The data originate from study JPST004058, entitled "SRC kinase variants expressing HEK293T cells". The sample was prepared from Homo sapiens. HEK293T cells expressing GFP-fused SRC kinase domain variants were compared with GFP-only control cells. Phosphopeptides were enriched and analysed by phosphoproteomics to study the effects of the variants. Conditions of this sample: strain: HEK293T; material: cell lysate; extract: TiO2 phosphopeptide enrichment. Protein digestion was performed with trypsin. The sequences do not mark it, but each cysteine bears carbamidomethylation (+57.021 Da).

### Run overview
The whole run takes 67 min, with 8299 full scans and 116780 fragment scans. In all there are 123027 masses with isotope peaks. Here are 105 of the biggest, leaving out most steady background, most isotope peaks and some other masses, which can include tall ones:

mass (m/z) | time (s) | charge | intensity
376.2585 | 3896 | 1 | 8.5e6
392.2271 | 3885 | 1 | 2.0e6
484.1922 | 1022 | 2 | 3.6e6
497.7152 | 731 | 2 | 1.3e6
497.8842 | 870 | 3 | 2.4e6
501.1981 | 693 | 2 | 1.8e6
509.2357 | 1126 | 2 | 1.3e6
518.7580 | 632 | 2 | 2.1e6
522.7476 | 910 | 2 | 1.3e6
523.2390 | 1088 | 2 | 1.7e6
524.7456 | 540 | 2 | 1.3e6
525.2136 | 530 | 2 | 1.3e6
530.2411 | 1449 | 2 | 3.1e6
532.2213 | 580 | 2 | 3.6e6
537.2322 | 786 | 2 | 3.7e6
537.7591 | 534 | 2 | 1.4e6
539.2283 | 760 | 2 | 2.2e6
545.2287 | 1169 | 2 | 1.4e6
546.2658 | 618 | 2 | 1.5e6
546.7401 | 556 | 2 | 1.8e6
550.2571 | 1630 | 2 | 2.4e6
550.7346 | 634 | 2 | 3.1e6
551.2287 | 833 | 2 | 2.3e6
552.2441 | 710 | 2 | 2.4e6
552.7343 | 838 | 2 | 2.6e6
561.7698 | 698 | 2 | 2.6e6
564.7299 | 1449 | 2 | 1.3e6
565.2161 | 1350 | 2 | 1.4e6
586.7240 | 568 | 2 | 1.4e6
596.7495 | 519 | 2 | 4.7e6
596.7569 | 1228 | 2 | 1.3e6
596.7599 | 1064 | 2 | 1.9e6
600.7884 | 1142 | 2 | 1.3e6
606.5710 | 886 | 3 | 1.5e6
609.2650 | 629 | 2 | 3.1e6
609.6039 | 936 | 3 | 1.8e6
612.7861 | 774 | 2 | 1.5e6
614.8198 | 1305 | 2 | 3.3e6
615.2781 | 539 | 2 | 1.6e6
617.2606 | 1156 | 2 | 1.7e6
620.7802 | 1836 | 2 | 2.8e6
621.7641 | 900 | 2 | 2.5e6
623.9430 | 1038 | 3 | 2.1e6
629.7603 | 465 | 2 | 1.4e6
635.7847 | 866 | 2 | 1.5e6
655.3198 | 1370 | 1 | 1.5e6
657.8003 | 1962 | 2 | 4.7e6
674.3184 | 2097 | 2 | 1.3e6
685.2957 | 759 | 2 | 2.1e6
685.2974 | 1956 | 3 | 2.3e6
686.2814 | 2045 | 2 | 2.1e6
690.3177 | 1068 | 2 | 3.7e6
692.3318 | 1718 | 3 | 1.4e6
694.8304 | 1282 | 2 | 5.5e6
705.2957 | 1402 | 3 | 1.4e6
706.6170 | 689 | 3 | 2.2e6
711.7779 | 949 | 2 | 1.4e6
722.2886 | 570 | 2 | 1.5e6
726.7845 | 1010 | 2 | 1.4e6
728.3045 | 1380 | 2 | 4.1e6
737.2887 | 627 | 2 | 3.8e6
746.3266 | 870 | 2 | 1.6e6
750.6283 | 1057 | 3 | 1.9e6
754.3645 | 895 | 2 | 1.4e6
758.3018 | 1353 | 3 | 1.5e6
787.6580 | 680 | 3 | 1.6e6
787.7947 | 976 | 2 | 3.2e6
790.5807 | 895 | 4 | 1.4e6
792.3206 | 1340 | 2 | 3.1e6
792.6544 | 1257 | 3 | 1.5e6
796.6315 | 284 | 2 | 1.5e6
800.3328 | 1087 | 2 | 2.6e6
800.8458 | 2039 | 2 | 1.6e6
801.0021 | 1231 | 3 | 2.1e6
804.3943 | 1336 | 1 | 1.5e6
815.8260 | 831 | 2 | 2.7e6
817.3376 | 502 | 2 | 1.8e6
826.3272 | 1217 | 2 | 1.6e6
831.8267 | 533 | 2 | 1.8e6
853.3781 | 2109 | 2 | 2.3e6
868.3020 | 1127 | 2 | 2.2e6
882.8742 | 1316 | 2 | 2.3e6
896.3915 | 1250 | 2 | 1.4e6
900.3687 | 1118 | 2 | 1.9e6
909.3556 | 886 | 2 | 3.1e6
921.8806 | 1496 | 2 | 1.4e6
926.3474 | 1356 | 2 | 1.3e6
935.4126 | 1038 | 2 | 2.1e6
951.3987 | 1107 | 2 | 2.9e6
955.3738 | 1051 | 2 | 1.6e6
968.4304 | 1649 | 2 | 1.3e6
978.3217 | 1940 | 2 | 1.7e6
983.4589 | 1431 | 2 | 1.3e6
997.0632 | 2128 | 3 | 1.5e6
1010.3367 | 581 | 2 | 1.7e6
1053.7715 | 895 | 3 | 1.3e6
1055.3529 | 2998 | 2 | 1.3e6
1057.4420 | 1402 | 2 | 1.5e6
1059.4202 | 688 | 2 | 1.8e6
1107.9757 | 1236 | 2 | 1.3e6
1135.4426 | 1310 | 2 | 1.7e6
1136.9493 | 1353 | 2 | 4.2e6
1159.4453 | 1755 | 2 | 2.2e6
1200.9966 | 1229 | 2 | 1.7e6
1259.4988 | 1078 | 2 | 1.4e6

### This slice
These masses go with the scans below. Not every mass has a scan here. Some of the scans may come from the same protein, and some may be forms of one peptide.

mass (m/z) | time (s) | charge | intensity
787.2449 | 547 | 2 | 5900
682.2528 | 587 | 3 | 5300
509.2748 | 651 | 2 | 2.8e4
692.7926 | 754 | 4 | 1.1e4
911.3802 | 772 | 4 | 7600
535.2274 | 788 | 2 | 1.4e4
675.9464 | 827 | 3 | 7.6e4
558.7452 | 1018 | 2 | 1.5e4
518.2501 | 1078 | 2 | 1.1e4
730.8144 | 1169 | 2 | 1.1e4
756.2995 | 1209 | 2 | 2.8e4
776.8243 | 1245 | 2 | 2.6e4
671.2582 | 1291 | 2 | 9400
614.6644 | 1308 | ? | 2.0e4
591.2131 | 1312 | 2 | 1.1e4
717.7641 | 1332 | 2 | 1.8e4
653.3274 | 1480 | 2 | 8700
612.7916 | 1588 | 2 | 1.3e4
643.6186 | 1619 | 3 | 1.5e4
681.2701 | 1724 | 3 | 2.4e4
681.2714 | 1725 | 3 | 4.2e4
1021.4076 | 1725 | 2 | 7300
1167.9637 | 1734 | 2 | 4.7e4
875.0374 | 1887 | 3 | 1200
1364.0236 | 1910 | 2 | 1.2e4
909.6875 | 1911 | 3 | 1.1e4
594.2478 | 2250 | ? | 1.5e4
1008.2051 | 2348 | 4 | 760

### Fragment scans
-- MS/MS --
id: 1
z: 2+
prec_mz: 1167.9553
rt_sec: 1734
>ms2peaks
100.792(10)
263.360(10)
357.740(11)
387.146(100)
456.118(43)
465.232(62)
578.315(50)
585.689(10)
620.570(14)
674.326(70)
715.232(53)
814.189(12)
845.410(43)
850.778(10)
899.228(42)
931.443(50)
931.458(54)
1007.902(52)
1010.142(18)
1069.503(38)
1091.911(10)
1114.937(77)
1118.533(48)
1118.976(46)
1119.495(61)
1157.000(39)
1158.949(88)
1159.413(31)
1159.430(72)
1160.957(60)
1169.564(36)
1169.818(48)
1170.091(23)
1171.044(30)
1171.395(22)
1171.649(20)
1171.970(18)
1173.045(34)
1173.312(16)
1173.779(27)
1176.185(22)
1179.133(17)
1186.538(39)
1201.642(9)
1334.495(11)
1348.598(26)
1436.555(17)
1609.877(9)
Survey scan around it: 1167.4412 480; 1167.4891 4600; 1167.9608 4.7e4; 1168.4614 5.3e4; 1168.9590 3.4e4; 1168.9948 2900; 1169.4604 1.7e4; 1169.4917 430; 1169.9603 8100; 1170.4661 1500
Marked peaks: y5 465.232 | y6 578.315 | y9 931.443 | b6 715.232 | precursor-H3PO4++ 1118.976 | precursor-H2O++ 1158.949 | precursor-NH3++ 1159.430
ID: T(ph)SDAPYDSADDWSEHISSSGK, probability 25% / TSDAPY(ph)DSADDWSEHISSSGK, probability 20% / TS(ph)DAPYDSADDWSEHISSSGK, probability 5% / none of these, probability 50%
Source protein: WW domain-containing adapter protein with coiled-coil (WAC, Q9BTA9), if the peptide is right

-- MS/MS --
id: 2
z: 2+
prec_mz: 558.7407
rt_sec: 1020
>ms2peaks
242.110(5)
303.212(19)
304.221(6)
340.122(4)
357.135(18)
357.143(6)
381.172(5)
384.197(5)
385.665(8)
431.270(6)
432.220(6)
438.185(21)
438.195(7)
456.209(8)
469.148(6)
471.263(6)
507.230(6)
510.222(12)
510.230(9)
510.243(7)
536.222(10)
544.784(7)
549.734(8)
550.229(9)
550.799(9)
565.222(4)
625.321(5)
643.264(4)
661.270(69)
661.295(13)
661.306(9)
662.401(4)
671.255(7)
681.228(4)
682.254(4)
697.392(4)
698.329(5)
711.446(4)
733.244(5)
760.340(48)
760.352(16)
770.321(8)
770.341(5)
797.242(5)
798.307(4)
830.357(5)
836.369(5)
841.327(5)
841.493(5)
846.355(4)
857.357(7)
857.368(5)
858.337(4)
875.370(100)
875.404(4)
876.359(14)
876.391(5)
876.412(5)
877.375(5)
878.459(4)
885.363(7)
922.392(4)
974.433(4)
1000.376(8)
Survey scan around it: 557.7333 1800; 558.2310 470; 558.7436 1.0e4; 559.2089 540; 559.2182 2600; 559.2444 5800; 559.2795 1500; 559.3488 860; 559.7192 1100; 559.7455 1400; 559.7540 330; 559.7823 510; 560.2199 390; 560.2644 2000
Marked peaks: y6 760.340 | y7 875.370 | y7++ 438.185 | b3 242.110 | b4 357.143 | y7-H2O 857.357 | y7-NH3 858.337 | precursor-H2O++ 549.734 | precursor-NH3++ 550.229
ID: GPSDATGLY(ph)R, probability 60% / none of these, probability 40%
Source protein: Isoform 3 of Actin-associated protein FAM107A (FAM107A, O95990-3), if the peptide is right

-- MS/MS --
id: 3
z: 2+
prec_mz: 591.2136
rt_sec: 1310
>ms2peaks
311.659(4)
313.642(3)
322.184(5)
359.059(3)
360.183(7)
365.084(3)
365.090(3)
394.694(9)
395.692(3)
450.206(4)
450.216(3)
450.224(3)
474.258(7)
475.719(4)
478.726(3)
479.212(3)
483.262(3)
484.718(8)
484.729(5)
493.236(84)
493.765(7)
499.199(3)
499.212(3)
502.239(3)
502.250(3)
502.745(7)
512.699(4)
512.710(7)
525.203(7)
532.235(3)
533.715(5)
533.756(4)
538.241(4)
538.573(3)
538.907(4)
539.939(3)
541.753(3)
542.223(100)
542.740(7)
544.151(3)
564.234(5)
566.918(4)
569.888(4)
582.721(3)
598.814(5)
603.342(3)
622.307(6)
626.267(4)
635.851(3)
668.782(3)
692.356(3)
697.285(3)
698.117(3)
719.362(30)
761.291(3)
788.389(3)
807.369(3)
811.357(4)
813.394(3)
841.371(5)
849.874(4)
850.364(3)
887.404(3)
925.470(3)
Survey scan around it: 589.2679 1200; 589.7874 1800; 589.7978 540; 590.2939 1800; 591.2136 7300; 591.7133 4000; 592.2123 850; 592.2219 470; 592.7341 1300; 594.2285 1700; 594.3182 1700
Marked peaks: y2 322.184 | y4 622.307 | y4++ 311.659 | y5 719.362 | y5++ 360.183 | y6-H3PO4 788.389 | y6-H3PO4++ 394.694 | y7-NH3++ 499.199 | b3-H3PO4 365.084 | precursor-H3PO4++ 542.223
ID: S(ph)QS(ph)PHYFR, probability 99%
Source protein: G patch domain-containing protein 8 (GPATCH8, Q9UKJ3)

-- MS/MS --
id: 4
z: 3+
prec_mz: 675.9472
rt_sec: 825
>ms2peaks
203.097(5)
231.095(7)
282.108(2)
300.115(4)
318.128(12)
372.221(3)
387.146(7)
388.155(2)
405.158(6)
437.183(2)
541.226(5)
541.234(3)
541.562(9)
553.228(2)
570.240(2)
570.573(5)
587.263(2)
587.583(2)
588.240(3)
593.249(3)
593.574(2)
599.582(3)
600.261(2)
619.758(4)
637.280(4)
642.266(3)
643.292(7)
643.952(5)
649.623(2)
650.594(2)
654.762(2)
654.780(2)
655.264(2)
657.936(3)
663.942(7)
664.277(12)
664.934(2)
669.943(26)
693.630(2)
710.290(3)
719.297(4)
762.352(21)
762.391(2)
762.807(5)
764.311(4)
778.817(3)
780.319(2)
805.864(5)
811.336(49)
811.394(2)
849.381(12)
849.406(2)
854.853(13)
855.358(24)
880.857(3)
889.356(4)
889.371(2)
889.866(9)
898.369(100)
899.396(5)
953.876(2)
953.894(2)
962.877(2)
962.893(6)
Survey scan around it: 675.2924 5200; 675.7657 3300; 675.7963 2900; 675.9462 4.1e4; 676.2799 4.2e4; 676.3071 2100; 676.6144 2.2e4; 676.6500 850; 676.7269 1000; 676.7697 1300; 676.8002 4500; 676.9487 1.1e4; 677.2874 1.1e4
Marked peaks: y3 372.221 | y11++ 654.780 | y12++ 719.297 | y13++ 762.807 | y14++ 811.336 | y15++ 854.853 | y15+++ 570.240 | y16++ 898.369 | y17++ 962.893 | y17+++ 642.266 | b2 231.095 | b3 318.128 | b4 405.158 | y6-H2O 780.319 | y12-H2O++ 710.290 | y14-H3PO4++ 762.352 | y15-H3PO4++ 805.864 | y16-H3PO4++ 849.381 | y16-H2O++ 889.371 | y16-NH3++ 889.866 | y17-H2O++ 953.894 | b3-H2O 300.115 | b4-H2O 387.146 | b15-H3PO4++ 778.817 | precursor-H3PO4+++ 643.292 | precursor-H2O+++ 669.943 | int. PSEASQ 600.261 | y15++ isotope 855.358
ID: TESSPSEASQHSMQS(ph)PQK, probability 75% / TESSPSEASQHS(ph)MQSPQK, probability 10% / none of these, probability 15%
Source protein: Sex comb on midleg-like protein 2 (SCML2, Q9UQR0)

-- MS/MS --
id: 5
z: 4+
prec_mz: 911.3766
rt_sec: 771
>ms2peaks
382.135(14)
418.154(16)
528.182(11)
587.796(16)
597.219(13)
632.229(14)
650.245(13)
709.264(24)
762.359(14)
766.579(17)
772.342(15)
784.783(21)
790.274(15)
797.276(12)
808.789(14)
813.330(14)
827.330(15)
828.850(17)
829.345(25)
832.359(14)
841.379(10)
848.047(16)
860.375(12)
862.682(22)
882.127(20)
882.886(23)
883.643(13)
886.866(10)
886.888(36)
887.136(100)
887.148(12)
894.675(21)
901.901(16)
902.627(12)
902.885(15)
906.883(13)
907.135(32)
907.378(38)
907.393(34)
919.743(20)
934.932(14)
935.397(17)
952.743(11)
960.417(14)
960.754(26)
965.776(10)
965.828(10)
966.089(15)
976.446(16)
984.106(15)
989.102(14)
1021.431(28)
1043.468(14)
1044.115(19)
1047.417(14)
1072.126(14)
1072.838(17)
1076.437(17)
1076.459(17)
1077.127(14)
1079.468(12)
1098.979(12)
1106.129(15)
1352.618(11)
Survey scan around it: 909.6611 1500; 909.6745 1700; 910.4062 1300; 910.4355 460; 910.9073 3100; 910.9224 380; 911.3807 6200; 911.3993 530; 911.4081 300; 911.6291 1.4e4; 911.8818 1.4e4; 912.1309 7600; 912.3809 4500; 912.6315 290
Marked peaks: y15++ 772.342 | y19++ 976.446 | y28+++ 1021.431 | b5 418.154 | y16-NH3++ 832.359 | b7-H3PO4 650.245 | precursor-H3PO4++++ 886.888 | precursor-H2O++++ 906.883 | precursor-H3PO4++++ isotope 887.136 | precursor-H2O++++ isotope 907.135 | precursor-H2O++++ 2nd isotope 907.378 | precursor-H2O++++ 2nd isotope 907.393
ID: DGGTSYS(ph)PQENSHNHSALHSSNSHSSNPSNNPSK, probability 30% / DGGTSY(ph)SPQENSHNHSALHSSNSHSSNPSNNPSK, probability 20% / none of these, probability 50%
Source protein: WW domain-containing adapter protein with coiled-coil (WAC, Q9BTA9), if the peptide is right

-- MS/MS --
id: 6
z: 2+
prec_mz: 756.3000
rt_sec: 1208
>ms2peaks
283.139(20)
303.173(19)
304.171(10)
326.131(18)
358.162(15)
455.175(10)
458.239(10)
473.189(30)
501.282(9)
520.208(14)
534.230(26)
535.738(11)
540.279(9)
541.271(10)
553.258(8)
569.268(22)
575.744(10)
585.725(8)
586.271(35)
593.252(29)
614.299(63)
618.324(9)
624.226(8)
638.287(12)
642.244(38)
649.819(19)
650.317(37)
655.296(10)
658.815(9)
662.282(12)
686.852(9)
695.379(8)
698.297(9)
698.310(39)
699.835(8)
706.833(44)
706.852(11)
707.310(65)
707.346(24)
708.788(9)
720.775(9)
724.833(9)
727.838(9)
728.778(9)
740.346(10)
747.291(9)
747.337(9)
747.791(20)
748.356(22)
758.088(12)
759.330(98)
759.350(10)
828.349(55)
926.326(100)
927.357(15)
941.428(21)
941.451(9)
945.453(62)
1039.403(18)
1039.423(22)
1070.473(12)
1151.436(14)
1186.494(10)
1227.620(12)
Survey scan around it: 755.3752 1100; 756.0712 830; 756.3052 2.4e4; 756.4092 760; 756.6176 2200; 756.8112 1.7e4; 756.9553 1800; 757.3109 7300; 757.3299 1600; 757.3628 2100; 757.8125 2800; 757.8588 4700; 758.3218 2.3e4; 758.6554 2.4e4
Marked peaks: y2 303.173 | y5 662.282 | y6 759.330 | y7 926.326 | y8 1039.403 | y8++ 520.208 | y10++ 642.244 | b4 473.189 | b5 586.271 | y7-H3PO4 828.349 | y8-H3PO4 941.428 | y9-H3PO4 1070.473 | y9-NH3 1151.436 | y9-H3PO4++ 535.738 | y10-H3PO4++ 593.252 | b3-H2O 326.131 | b4-H2O 455.175 | b6-H3PO4 655.296 | precursor-H3PO4++ 707.310 | precursor-H2O++ 747.291 | precursor-NH3++ 747.791 | int. DEI 358.162
ID: EVDEIS(ph)PEDDQR, probability 99%
Source protein: RNA-binding protein 15 (RBM15, Q96T37)

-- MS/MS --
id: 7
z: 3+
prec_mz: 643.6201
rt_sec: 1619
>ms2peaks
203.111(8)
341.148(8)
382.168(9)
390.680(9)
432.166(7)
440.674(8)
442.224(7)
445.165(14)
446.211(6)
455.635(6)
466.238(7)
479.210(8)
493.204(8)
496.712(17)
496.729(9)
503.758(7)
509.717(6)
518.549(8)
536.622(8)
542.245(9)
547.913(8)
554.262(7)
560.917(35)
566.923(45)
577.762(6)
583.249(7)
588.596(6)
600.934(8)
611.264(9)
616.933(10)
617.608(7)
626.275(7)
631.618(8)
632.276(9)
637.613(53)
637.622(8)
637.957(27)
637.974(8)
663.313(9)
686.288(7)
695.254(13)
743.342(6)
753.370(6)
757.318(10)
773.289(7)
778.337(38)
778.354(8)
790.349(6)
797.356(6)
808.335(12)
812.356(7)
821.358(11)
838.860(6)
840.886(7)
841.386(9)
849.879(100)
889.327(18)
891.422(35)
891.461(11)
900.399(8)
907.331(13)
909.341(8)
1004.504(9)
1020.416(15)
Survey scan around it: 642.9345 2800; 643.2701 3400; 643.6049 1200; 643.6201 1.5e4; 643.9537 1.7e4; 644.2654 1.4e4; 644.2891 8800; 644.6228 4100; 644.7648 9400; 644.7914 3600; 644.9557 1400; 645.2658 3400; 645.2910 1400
Marked peaks: y5 663.313 | y6 778.337 | y7 891.422 | y7++ 446.211 | y8 1004.504 | y13++ 821.358 | y13+++ 547.913 | y14++ 849.879 | y14+++ 566.923 | y15++ 900.399 | y13-H2O++ 812.356 | y14-H2O++ 840.886 | b8-H2O 907.331 | b9-H2O 1020.416 | precursor-H2O+++ 637.613 | y14-H2O++ isotope 841.386
ID: ETGGTY(ph)HVILDESHYK, probability 90%
Source protein: General transcription factor IIH subunit 2-like protein (GTF2H2C, Q6P1K8) (or a close relative)

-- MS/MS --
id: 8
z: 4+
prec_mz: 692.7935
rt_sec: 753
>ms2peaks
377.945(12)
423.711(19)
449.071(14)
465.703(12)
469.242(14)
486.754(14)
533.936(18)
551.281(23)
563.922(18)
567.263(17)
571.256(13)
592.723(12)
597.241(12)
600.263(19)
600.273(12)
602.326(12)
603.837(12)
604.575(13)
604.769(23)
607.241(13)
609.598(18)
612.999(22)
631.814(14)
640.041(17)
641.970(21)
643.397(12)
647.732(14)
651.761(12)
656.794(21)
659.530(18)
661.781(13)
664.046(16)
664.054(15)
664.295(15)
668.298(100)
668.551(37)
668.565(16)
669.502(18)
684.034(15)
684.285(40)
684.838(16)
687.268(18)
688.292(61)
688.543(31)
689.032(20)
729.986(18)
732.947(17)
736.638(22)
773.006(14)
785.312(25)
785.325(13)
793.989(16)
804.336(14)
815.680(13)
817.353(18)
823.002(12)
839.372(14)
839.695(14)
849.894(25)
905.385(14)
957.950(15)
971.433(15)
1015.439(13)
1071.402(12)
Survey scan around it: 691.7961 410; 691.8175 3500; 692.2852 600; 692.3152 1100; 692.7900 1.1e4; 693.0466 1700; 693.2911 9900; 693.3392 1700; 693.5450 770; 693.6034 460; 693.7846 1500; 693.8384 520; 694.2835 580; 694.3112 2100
Marked peaks: y10++ 600.273 | y17++ 971.433 | y23+++ 839.372 | y24++++ 664.046 | b10 1071.402 | b15++ 785.325 | b17+++ 609.598 | y10-H3PO4++ 551.281 | b17-NH3++ 905.385 | precursor-H3PO4++++ 668.298 | precursor-H2O++++ 688.292 | precursor-NH3++++ 688.543 | y24++++ isotope 664.295 | precursor-H3PO4++++ isotope 668.551
ID: DHAEEGTSEDGTKPDEKSS(ph)DQGLQK, probability 55% / DHAEEGTSEDGTKPDEKS(ph)SDQGLQK, probability 30%
Source protein: G patch domain-containing protein 8 (GPATCH8, Q9UKJ3)

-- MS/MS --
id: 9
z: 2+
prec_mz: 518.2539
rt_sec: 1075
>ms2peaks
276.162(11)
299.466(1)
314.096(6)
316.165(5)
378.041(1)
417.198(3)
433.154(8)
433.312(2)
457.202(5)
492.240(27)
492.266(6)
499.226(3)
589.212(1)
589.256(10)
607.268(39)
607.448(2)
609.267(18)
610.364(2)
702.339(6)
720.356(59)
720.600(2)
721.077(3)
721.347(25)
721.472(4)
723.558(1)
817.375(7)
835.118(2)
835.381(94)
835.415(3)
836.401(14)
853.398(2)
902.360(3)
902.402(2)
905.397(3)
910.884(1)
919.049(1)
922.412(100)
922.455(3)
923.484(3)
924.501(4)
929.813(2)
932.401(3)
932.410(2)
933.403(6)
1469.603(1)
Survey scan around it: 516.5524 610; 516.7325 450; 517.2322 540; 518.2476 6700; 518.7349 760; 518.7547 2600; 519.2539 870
Marked peaks: y2 276.162 | y4 492.240 | y5 607.268 | y6 720.356 | y7 835.381 | y8 922.412 | y5-H2O 589.256 | y6-H2O 702.339 | y7-H2O 817.375 | y8-NH3 905.397 | int. DSET 433.154
ID: LSDLDSETR, probability 99%
Source protein: Nuclear migration protein nudC (NUDC, Q9Y266)

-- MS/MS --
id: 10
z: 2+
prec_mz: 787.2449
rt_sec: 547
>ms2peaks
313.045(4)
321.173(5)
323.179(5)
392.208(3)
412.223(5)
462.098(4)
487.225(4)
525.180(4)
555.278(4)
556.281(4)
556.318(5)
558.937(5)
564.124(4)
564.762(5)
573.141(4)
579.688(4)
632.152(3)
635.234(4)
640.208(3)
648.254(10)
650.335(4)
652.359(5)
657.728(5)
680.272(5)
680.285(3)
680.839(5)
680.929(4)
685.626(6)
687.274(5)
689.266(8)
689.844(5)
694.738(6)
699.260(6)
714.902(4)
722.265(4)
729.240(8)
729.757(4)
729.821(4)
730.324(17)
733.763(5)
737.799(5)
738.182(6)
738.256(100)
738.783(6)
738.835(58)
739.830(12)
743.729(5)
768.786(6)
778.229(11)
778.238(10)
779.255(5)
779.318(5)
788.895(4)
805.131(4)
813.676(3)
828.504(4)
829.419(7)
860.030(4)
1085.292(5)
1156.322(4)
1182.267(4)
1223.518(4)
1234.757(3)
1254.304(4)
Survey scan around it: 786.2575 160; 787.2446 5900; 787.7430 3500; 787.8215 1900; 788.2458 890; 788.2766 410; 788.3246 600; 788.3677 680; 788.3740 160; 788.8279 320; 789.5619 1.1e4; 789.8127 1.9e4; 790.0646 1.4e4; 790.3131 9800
Marked peaks: y3 321.173 | y4 392.208 | y5 555.278 | y12++ 743.729 | b9 1182.267 | y9-H2O++ 525.180 | y12-H3PO4++ 694.738 | precursor-H3PO4++ 738.256 | precursor-H2O++ 778.238
ID: SHDS(ph)DDS(ph)DYASSK, probability 35% / SHDS(ph)DDSDY(ph)ASSK, probability 15% / S(ph)HDSDDS(ph)DYASSK, probability 15% / S(ph)HDS(ph)DDSDYASSK, probability 10% / none of these, probability 25%
Source protein: G patch domain-containing protein 8 (GPATCH8, Q9UKJ3), if the peptide is right

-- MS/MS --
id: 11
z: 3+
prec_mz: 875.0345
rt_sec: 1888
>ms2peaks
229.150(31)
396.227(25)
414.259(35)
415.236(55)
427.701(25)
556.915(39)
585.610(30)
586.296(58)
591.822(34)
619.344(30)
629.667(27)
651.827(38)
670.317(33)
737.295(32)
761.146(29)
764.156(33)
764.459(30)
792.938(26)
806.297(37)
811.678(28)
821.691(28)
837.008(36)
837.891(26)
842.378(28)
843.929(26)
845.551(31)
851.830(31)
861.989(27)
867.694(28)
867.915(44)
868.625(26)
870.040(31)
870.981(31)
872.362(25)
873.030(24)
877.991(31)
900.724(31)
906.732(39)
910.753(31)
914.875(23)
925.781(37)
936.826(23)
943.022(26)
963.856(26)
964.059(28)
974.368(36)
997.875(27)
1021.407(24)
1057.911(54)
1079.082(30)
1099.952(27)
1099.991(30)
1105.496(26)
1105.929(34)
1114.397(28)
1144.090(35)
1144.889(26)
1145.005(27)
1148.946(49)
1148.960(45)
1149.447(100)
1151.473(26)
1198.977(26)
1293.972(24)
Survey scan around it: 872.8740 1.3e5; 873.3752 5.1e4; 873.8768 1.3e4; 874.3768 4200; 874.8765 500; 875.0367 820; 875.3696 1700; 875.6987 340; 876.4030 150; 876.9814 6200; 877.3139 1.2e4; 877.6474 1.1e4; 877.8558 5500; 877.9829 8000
Marked peaks: y6 586.296 | y16++ 1021.407 | y19++ 1148.946 | y19-H3PO4++ 1099.952 | b4-H2O 396.227 | precursor-H3PO4+++ 842.378 | y19++ isotope 1149.447
ID: NLVSPAY(ph)CTQES(ph)REEIPGGEAR, probability 20% / NLVS(ph)PAY(ph)CTQESREEIPGGEAR, probability 15% / NLVS(ph)PAYCTQES(ph)REEIPGGEAR, probability 10% / NLVSPAY(ph)CT(ph)QESREEIPGGEAR, probability 5% / none of these, probability 50%
Source protein: Gamma-taxilin (TXLNG, Q9NUQ3), if the peptide is right

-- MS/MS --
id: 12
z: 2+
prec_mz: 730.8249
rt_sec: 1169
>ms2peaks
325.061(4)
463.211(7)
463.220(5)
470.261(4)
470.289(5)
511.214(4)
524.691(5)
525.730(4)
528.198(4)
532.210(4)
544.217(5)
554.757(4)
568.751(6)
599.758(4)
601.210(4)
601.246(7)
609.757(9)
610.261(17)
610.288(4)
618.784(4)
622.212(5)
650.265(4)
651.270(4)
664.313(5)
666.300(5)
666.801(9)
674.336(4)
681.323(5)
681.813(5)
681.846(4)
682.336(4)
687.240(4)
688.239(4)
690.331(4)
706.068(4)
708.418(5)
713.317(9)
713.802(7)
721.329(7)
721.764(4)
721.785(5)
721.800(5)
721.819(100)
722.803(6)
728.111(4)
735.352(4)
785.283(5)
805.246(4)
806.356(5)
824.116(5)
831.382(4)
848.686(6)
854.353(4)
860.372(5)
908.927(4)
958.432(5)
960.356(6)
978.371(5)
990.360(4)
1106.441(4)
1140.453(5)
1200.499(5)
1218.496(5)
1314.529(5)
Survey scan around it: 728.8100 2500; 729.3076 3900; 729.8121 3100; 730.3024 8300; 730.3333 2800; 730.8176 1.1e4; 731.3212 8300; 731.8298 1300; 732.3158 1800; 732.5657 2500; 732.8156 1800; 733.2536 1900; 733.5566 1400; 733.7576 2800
Marked peaks: y4 463.211 | y9++ 609.757 | y10++ 666.300 | b10 1314.529 | y9-H2O 1200.499 | y9-NH3++ 601.246 | precursor-H2O++ 721.819
ID: ELLQY(ph)RDNSDK, probability 90%
Source protein: Isoform 2 of Myomegalin (PDE4DIP, Q5VU43-2) (or a close relative)

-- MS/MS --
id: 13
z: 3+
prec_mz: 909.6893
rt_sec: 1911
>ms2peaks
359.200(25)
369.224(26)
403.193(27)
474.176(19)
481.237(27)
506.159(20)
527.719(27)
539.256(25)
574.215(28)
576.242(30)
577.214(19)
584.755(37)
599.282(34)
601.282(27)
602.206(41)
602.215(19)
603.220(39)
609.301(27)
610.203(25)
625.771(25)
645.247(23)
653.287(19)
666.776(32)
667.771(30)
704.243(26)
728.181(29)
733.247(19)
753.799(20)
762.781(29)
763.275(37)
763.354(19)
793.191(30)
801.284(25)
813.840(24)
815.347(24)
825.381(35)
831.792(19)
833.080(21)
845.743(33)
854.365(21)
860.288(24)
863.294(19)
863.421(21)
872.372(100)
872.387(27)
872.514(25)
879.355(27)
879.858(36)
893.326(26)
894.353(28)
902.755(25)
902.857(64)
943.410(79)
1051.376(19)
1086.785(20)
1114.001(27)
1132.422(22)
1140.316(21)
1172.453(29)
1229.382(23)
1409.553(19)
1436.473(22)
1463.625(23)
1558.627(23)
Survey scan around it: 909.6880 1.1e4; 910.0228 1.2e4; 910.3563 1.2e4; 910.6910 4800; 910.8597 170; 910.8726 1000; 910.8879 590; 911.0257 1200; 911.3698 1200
Marked peaks: y3 369.224 | y5 599.282 | y7 815.347 | y8 872.372 | y9 943.410 | y12++ 666.776 | y16++ 902.857 | y8-H2O 854.365 | y10-H2O++ 527.719 | y16-NH3++ 894.353 | b6-H2O 609.301 | b8-H3PO4 825.381 | b10-NH3 1132.422 | int. PEDME 602.215 | int. PEDMEM 733.247
ID: AGEQQLS(ph)EPEDMEMEAGDTDDPPR, probability 90%
Source protein: Ubiquitin carboxyl-terminal hydrolase 7 (USP7, Q93009)

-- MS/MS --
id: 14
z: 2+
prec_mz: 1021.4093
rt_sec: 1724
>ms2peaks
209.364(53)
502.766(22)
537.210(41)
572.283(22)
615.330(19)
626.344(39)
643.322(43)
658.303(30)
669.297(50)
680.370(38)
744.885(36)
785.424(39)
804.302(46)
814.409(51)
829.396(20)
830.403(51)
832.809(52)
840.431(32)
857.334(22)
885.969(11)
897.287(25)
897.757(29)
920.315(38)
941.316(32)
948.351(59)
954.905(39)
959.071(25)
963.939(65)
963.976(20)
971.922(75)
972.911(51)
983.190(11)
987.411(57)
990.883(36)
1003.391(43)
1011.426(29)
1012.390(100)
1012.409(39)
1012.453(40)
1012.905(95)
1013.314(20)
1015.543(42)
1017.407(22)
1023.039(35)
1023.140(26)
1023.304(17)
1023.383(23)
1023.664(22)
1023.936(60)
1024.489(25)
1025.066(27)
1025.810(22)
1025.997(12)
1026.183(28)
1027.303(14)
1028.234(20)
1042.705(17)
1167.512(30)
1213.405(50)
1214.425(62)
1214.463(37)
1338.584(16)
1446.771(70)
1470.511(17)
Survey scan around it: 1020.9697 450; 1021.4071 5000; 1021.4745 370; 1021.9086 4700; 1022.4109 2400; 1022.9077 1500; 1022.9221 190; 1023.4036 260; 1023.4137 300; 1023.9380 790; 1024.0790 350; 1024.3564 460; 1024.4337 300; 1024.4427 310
Marked peaks: y10 1213.405 | y12 1470.511 | y13++ 804.302 | y14++ 832.809 | b5 572.283 | b6 643.322 | b7 829.396 | b16++ 948.351 | precursor-H2O++ 1012.390 | precursor-NH3++ 1012.905
ID: YTIGHAWTTDY(ph)GCSDSK, probability 90%
Source protein: Prolyl endopeptidase (PREP, P48147)

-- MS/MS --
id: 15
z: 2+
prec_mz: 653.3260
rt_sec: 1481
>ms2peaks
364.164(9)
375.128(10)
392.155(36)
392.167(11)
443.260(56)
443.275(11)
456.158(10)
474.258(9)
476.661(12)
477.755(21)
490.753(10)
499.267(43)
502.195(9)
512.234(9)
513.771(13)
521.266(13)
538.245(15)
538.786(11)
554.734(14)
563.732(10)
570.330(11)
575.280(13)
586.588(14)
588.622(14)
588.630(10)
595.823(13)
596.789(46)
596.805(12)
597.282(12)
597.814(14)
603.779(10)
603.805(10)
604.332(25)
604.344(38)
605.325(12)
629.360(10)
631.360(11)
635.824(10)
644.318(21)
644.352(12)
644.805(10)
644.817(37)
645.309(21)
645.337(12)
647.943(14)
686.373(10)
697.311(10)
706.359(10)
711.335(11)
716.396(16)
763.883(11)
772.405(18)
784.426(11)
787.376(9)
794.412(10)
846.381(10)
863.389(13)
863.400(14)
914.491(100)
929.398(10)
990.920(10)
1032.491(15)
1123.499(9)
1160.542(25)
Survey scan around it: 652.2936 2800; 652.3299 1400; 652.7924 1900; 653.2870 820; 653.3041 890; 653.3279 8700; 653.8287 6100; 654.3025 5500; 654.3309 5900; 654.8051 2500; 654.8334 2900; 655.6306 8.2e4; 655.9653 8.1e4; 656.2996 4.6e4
Marked peaks: y4 443.260 | y6 629.360 | y7 716.396 | y9 914.491 | b3 392.155 | b8 863.389 | y10-H3PO4++ 499.267 | a3 364.164 | precursor-H3PO4++ 604.332 | precursor-H2O++ 644.318 | precursor-NH3++ 644.817
ID: LPT(ph)PTSSVPAQK, probability 99%
Source protein: WW domain-containing adapter protein with coiled-coil (WAC, Q9BTA9)

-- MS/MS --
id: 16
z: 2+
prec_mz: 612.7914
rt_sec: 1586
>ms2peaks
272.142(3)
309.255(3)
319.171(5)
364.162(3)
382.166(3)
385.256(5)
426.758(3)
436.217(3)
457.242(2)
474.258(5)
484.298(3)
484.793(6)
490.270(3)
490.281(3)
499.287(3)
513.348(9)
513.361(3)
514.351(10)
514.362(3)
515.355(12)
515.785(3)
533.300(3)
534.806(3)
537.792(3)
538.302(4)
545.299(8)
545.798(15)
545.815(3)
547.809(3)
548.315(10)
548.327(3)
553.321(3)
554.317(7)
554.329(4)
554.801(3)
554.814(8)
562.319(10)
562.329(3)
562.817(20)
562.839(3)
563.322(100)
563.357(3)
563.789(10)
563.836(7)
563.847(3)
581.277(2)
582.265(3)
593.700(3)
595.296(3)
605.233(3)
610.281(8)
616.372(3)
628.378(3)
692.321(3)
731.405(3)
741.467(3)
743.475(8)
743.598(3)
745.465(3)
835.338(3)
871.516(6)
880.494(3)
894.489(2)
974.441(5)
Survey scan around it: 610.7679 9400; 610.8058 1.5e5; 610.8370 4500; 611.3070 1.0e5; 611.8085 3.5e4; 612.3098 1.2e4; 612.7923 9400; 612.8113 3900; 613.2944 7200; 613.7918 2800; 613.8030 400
Marked peaks: y3 319.171 | y7 731.405 | y8 974.441 | b5 692.321
ID: HLY(ph)VVVDGSR, probability 90%
Source protein: General transcription factor IIH subunit 2-like protein (GTF2H2C, Q6P1K8) (or a close relative)

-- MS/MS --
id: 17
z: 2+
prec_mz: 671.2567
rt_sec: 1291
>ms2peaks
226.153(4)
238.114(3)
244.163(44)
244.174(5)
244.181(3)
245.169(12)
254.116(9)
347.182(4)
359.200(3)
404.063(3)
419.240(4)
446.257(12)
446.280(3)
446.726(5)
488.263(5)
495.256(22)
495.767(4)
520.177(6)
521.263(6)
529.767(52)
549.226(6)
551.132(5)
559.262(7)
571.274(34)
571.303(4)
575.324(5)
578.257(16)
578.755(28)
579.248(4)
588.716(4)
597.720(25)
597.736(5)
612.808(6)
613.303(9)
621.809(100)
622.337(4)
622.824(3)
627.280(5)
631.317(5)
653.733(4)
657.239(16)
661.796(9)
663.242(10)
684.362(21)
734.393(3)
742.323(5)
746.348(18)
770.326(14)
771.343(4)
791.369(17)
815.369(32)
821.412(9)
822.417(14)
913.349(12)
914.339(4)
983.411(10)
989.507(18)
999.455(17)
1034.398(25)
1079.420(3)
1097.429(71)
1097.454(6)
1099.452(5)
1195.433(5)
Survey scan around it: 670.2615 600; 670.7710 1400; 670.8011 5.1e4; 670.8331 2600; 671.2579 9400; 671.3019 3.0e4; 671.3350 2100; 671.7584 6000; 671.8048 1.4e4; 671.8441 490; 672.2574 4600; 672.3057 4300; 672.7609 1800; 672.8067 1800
Marked peaks: y4 446.257 | y7 791.369 | y8 1034.398 | y9++ 597.720 | b3 551.132 | y9-H2O++ 588.716
ID: FCY(ph)GCQGELK, probability 90%
Source protein: General transcription factor IIH subunit 2-like protein (GTF2H2C, Q6P1K8) (or a close relative)

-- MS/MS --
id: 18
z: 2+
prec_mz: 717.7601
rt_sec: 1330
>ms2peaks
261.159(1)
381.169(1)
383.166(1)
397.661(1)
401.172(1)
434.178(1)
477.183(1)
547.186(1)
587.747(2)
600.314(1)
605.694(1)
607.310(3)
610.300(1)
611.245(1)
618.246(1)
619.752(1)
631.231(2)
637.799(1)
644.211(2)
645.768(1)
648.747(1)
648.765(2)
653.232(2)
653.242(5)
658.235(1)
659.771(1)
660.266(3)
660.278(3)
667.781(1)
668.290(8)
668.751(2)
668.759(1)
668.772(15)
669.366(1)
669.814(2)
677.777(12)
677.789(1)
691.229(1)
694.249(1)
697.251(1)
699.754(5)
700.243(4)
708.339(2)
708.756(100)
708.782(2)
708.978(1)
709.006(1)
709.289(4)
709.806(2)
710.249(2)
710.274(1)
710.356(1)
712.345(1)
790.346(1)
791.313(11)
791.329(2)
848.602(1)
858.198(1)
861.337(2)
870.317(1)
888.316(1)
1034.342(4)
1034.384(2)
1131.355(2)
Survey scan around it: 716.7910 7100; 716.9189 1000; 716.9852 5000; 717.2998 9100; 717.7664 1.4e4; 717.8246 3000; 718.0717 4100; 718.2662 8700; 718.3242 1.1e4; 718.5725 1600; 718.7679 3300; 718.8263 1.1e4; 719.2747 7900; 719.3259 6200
Marked peaks: y3 547.186 | y4 694.249 | y5 791.313 | y6 1034.342 | y8++ 653.242 | b3 401.172 | b4 644.211 | b6 888.316 | b7 1131.355 | b3-H2O 383.166 | b6-H2O 870.317 | precursor-H3PO4++ 668.772 | precursor-H2O++ 708.756
ID: ERDY(ph)PFY(ph)ER, probability 99%
Source protein: RNA-binding protein 15 (RBM15, Q96T37)

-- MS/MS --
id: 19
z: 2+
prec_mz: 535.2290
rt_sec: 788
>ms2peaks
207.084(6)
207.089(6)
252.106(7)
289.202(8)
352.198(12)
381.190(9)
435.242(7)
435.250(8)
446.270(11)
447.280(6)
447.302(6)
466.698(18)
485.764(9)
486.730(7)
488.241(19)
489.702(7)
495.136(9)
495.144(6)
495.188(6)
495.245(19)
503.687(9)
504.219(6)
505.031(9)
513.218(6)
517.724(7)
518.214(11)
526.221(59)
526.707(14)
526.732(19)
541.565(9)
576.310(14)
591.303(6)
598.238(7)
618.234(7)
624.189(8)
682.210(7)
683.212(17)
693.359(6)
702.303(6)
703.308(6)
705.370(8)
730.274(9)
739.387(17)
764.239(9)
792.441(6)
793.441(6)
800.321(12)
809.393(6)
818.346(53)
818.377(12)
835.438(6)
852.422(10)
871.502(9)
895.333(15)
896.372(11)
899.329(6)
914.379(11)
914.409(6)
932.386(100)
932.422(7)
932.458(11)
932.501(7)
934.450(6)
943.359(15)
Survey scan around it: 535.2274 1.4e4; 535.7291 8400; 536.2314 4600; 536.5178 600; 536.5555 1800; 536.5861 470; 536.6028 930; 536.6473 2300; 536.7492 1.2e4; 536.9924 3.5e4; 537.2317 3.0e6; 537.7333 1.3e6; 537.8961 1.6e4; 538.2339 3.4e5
Marked peaks: y4 446.270 | y6 818.346 | y7 932.386 | y7++ 466.698 | b2 252.106 | b3 495.136 | b4 624.189 | b7 895.333 | y6-H2O 800.321 | y7-H2O 914.379 | b6-H2O 764.239 | precursor-H2O++ 526.221 | precursor-NH3++ 526.707
ID: HNY(ph)EGTLR, probability 98%
Source protein: Ubiquitin carboxyl-terminal hydrolase 7 (USP7, Q93009)

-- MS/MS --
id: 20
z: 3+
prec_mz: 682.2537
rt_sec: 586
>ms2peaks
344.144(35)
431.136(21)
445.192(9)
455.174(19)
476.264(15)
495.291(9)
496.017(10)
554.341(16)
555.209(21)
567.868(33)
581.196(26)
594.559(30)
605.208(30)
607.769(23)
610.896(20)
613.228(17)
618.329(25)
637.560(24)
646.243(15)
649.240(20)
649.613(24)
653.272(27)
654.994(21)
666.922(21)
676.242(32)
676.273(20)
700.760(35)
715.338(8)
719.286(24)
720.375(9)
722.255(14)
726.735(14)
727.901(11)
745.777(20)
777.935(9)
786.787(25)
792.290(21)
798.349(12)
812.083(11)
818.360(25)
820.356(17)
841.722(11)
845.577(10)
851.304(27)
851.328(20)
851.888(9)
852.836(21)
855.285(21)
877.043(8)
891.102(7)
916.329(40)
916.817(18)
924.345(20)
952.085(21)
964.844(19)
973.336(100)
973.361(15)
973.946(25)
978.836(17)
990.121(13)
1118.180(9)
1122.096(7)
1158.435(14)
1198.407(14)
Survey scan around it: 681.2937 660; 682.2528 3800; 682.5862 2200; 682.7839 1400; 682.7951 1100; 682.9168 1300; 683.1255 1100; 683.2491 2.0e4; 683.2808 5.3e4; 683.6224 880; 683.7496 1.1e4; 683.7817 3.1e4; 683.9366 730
Marked peaks: y3 555.209 | y10++ 700.760 | y12++ 786.787 | y13++ 851.304 | y15++ 973.336 | b3 344.144 | b13++ 745.777 | y15-NH3++ 964.844 | b4-H2O 455.174 | precursor-H2O+++ 676.242
ID: VDEEGDENEDDKDY(ph)HR, probability 90%
Source protein: Polycomb group RING finger protein 5 (PCGF5, Q86SE9)

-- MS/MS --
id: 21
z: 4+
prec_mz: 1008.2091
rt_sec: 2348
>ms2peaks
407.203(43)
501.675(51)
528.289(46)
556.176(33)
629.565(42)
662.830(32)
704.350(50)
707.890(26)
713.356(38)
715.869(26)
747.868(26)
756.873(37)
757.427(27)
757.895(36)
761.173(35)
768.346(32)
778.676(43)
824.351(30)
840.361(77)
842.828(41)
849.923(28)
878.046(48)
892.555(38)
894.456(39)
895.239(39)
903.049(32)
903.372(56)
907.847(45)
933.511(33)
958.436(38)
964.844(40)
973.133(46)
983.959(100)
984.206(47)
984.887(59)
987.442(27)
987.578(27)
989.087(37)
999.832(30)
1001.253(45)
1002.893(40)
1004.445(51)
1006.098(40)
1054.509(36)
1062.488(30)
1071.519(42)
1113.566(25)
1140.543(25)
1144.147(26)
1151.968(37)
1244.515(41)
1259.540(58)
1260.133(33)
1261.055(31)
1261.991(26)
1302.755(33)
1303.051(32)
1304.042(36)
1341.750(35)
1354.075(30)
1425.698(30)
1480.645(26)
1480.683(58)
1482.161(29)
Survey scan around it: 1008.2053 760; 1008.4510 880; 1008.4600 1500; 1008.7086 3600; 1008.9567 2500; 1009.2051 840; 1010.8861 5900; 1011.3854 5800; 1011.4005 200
Marked peaks: y20+++ 778.676 | y22++ 1259.540 | y23++ 1303.051 | b8 958.436 | b9 1071.519 | b12++ 662.830 | b13 1425.698 | b13++ 713.356 | b14++ 756.873 | b7-NH3 840.361 | b9-NH3 1054.509 | b13-H2O++ 704.350 | b14-H3PO4++ 707.890 | b14-H2O++ 747.868
ID: T(ph)PPRDLPTIPGVTSPSSDEPPMEASQSHLRNS(ph)PEDK, probability 30% / none of these, probability 70%
Source protein: Eukaryotic translation initiation factor 4E-binding protein 1 (EIF4EBP1, Q13541), if the peptide is right

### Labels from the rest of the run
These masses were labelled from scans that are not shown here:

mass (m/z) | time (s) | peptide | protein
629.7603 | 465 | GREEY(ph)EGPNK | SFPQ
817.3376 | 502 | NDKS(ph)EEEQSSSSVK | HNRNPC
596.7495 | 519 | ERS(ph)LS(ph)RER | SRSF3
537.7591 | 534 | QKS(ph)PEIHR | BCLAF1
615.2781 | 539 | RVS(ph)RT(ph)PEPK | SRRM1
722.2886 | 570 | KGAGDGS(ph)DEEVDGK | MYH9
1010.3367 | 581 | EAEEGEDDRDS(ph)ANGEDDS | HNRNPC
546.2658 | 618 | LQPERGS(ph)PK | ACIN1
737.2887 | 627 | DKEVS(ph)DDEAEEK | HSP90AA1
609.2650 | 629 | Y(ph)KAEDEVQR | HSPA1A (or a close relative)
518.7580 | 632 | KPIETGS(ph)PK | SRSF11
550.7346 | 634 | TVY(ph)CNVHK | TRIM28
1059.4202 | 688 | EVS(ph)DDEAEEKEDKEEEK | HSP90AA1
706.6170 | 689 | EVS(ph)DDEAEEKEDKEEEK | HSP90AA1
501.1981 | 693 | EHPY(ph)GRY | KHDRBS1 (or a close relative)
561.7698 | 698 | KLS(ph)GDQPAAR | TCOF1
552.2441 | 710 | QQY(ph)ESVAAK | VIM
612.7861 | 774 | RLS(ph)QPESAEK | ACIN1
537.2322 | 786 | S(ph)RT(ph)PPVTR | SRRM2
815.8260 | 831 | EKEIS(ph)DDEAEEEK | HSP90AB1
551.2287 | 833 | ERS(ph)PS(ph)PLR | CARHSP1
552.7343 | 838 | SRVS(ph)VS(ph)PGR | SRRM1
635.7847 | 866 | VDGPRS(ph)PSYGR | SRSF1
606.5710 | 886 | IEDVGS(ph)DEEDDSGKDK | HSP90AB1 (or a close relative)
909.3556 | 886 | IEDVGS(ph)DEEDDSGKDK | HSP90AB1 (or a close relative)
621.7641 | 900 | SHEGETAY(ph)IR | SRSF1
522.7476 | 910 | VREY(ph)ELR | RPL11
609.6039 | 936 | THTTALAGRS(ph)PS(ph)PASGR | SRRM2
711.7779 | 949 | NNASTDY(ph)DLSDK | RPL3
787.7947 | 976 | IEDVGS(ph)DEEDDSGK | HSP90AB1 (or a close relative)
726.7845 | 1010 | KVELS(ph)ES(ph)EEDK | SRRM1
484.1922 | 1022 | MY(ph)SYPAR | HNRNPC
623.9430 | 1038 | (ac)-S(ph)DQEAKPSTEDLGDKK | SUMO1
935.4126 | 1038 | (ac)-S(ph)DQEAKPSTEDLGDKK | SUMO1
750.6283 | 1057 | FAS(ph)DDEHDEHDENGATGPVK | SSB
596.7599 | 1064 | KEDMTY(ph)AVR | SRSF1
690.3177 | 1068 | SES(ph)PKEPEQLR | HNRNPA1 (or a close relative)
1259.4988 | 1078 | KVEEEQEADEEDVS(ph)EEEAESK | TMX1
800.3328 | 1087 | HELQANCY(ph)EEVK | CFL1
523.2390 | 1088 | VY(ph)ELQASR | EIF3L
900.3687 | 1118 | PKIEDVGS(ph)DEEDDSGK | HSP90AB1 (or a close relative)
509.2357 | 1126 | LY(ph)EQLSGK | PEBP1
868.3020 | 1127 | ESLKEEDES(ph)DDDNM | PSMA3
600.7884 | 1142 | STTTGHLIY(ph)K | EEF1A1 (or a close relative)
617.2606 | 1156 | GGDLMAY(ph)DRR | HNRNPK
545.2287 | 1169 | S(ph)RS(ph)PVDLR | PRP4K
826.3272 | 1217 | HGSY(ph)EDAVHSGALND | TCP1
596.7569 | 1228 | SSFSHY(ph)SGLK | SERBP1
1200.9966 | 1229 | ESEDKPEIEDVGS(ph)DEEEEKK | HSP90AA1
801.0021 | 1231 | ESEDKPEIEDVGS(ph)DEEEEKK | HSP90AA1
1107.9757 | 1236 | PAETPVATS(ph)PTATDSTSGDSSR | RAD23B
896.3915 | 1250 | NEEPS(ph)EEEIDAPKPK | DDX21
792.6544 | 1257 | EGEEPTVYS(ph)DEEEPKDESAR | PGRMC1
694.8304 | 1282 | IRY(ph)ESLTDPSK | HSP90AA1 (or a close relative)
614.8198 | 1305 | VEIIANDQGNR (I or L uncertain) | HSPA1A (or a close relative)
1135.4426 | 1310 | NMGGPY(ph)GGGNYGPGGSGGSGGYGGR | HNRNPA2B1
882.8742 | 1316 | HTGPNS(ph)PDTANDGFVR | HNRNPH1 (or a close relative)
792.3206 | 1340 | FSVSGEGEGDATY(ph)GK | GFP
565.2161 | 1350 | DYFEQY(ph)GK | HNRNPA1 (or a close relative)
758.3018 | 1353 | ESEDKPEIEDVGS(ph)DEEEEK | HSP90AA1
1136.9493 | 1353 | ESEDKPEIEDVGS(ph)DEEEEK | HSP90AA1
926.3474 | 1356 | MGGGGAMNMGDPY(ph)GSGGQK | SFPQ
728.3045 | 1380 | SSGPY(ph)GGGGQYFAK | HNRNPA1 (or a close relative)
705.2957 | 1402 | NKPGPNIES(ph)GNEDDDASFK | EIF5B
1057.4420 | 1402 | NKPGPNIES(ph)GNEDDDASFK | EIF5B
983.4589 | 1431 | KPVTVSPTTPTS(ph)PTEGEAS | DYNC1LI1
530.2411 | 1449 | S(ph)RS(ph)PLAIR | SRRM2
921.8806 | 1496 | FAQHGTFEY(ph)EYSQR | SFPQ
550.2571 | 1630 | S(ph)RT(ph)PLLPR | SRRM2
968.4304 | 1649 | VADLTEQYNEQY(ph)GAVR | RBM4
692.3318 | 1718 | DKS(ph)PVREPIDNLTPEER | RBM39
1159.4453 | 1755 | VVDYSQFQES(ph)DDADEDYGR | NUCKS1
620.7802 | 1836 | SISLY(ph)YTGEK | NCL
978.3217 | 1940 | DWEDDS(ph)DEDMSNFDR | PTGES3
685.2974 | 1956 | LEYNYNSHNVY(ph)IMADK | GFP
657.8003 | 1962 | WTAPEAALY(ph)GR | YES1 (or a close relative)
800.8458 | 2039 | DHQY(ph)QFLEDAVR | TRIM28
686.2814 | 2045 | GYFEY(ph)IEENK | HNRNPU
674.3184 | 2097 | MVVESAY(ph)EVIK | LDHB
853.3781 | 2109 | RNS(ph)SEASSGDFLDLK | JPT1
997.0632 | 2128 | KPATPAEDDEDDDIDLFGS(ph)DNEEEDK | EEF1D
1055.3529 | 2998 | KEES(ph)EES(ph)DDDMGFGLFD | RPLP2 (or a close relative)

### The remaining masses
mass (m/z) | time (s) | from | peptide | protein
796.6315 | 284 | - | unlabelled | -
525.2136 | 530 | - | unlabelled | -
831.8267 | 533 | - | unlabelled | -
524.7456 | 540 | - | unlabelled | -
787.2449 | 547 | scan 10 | SHDS(ph)DDS(ph)DYASSK (only a guess) | GPATCH8, if the peptide is right
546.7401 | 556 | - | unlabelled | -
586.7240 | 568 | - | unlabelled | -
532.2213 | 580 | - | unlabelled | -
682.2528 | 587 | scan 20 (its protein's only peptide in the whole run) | VDEEGDENEDDKDY(ph)HR | PCGF5 (rests on one peptide)
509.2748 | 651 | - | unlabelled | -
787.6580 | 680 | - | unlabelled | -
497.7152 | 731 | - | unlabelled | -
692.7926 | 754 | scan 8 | DHAEEGTSEDGTKPDEKSS(ph)DQGLQK (site uncertain) | GPATCH8
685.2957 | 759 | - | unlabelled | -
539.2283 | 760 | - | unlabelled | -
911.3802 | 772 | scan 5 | DGGTSYS(ph)PQENSHNHSALHSSNSHSSNPSNNPSK (only a guess) | WAC, if the peptide is right
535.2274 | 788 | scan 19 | HNY(ph)EGTLR | USP7
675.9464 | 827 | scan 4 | TESSPSEASQHSMQS(ph)PQK (site uncertain) | SCML2
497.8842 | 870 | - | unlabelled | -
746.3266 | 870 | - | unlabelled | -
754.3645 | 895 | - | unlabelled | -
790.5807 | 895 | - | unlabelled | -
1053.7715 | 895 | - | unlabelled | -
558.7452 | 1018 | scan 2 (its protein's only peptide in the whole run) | GPSDATGLY(ph)R (uncertain) | FAM107A, if the peptide is right (rests on one peptide)
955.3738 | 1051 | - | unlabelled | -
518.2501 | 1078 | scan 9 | LSDLDSETR | NUDC
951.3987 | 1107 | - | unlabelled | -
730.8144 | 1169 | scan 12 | ELLQY(ph)RDNSDK | PDE4DIP (or a close relative)
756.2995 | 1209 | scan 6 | EVDEIS(ph)PEDDQR | RBM15
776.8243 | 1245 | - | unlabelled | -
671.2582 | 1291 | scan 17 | FCY(ph)GCQGELK | GTF2H2C (or a close relative)
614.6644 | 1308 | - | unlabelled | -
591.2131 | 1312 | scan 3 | S(ph)QS(ph)PHYFR | GPATCH8
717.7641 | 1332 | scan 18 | ERDY(ph)PFY(ph)ER | RBM15
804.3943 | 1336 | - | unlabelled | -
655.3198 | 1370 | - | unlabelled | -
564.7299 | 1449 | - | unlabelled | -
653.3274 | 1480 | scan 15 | LPT(ph)PTSSVPAQK | WAC
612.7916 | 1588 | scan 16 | HLY(ph)VVVDGSR | GTF2H2C (or a close relative)
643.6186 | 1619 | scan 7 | ETGGTY(ph)HVILDESHYK | GTF2H2C (or a close relative)
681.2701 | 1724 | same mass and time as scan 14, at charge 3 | YTIGHAWTTDY(ph)GCSDSK | PREP
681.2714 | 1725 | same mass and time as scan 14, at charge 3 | YTIGHAWTTDY(ph)GCSDSK | PREP
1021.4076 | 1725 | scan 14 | YTIGHAWTTDY(ph)GCSDSK | PREP
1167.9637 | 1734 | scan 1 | T(ph)SDAPYDSADDWSEHISSSGK (only a guess) | WAC, if the peptide is right
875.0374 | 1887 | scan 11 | NLVSPAY(ph)CTQES(ph)REEIPGGEAR (only a guess) | TXLNG, if the peptide is right
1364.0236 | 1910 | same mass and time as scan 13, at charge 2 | AGEQQLS(ph)EPEDMEMEAGDTDDPPR | USP7
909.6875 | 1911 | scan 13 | AGEQQLS(ph)EPEDMEMEAGDTDDPPR | USP7
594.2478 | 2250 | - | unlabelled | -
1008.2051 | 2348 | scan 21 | T(ph)PPRDLPTIPGVTSPSSDEPPMEASQSHLRNS(ph)PEDK (only a guess) | EIF4EBP1, if the peptide is right
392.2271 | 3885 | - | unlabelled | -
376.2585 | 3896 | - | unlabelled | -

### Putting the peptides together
- Scans 3 and 8: 2 peptides of G patch domain-containing protein 8 (GPATCH8, Q9UKJ3). These scans cover residues 321-345 and 1033-1040 of its 1502 residues. Scan 10 may belong here too.
- Scans 6 and 18: 2 peptides of RNA-binding protein 15 (RBM15, Q96T37). These scans cover residues 330-338 and 360-371 of its 977 residues.
- Scans 7, 16 and 17: 3 peptides of General transcription factor IIH subunit 2-like protein (GTF2H2C, Q6P1K8). These scans cover residues 60-69, 214-229 and 344-353 of its 395 residues. Each could also come from a close relative.
- Scans 13 and 19: 2 peptides of Ubiquitin carboxyl-terminal hydrolase 7 (USP7, Q93009). These scans cover residues 12-35 and 855-862 of its 1102 residues.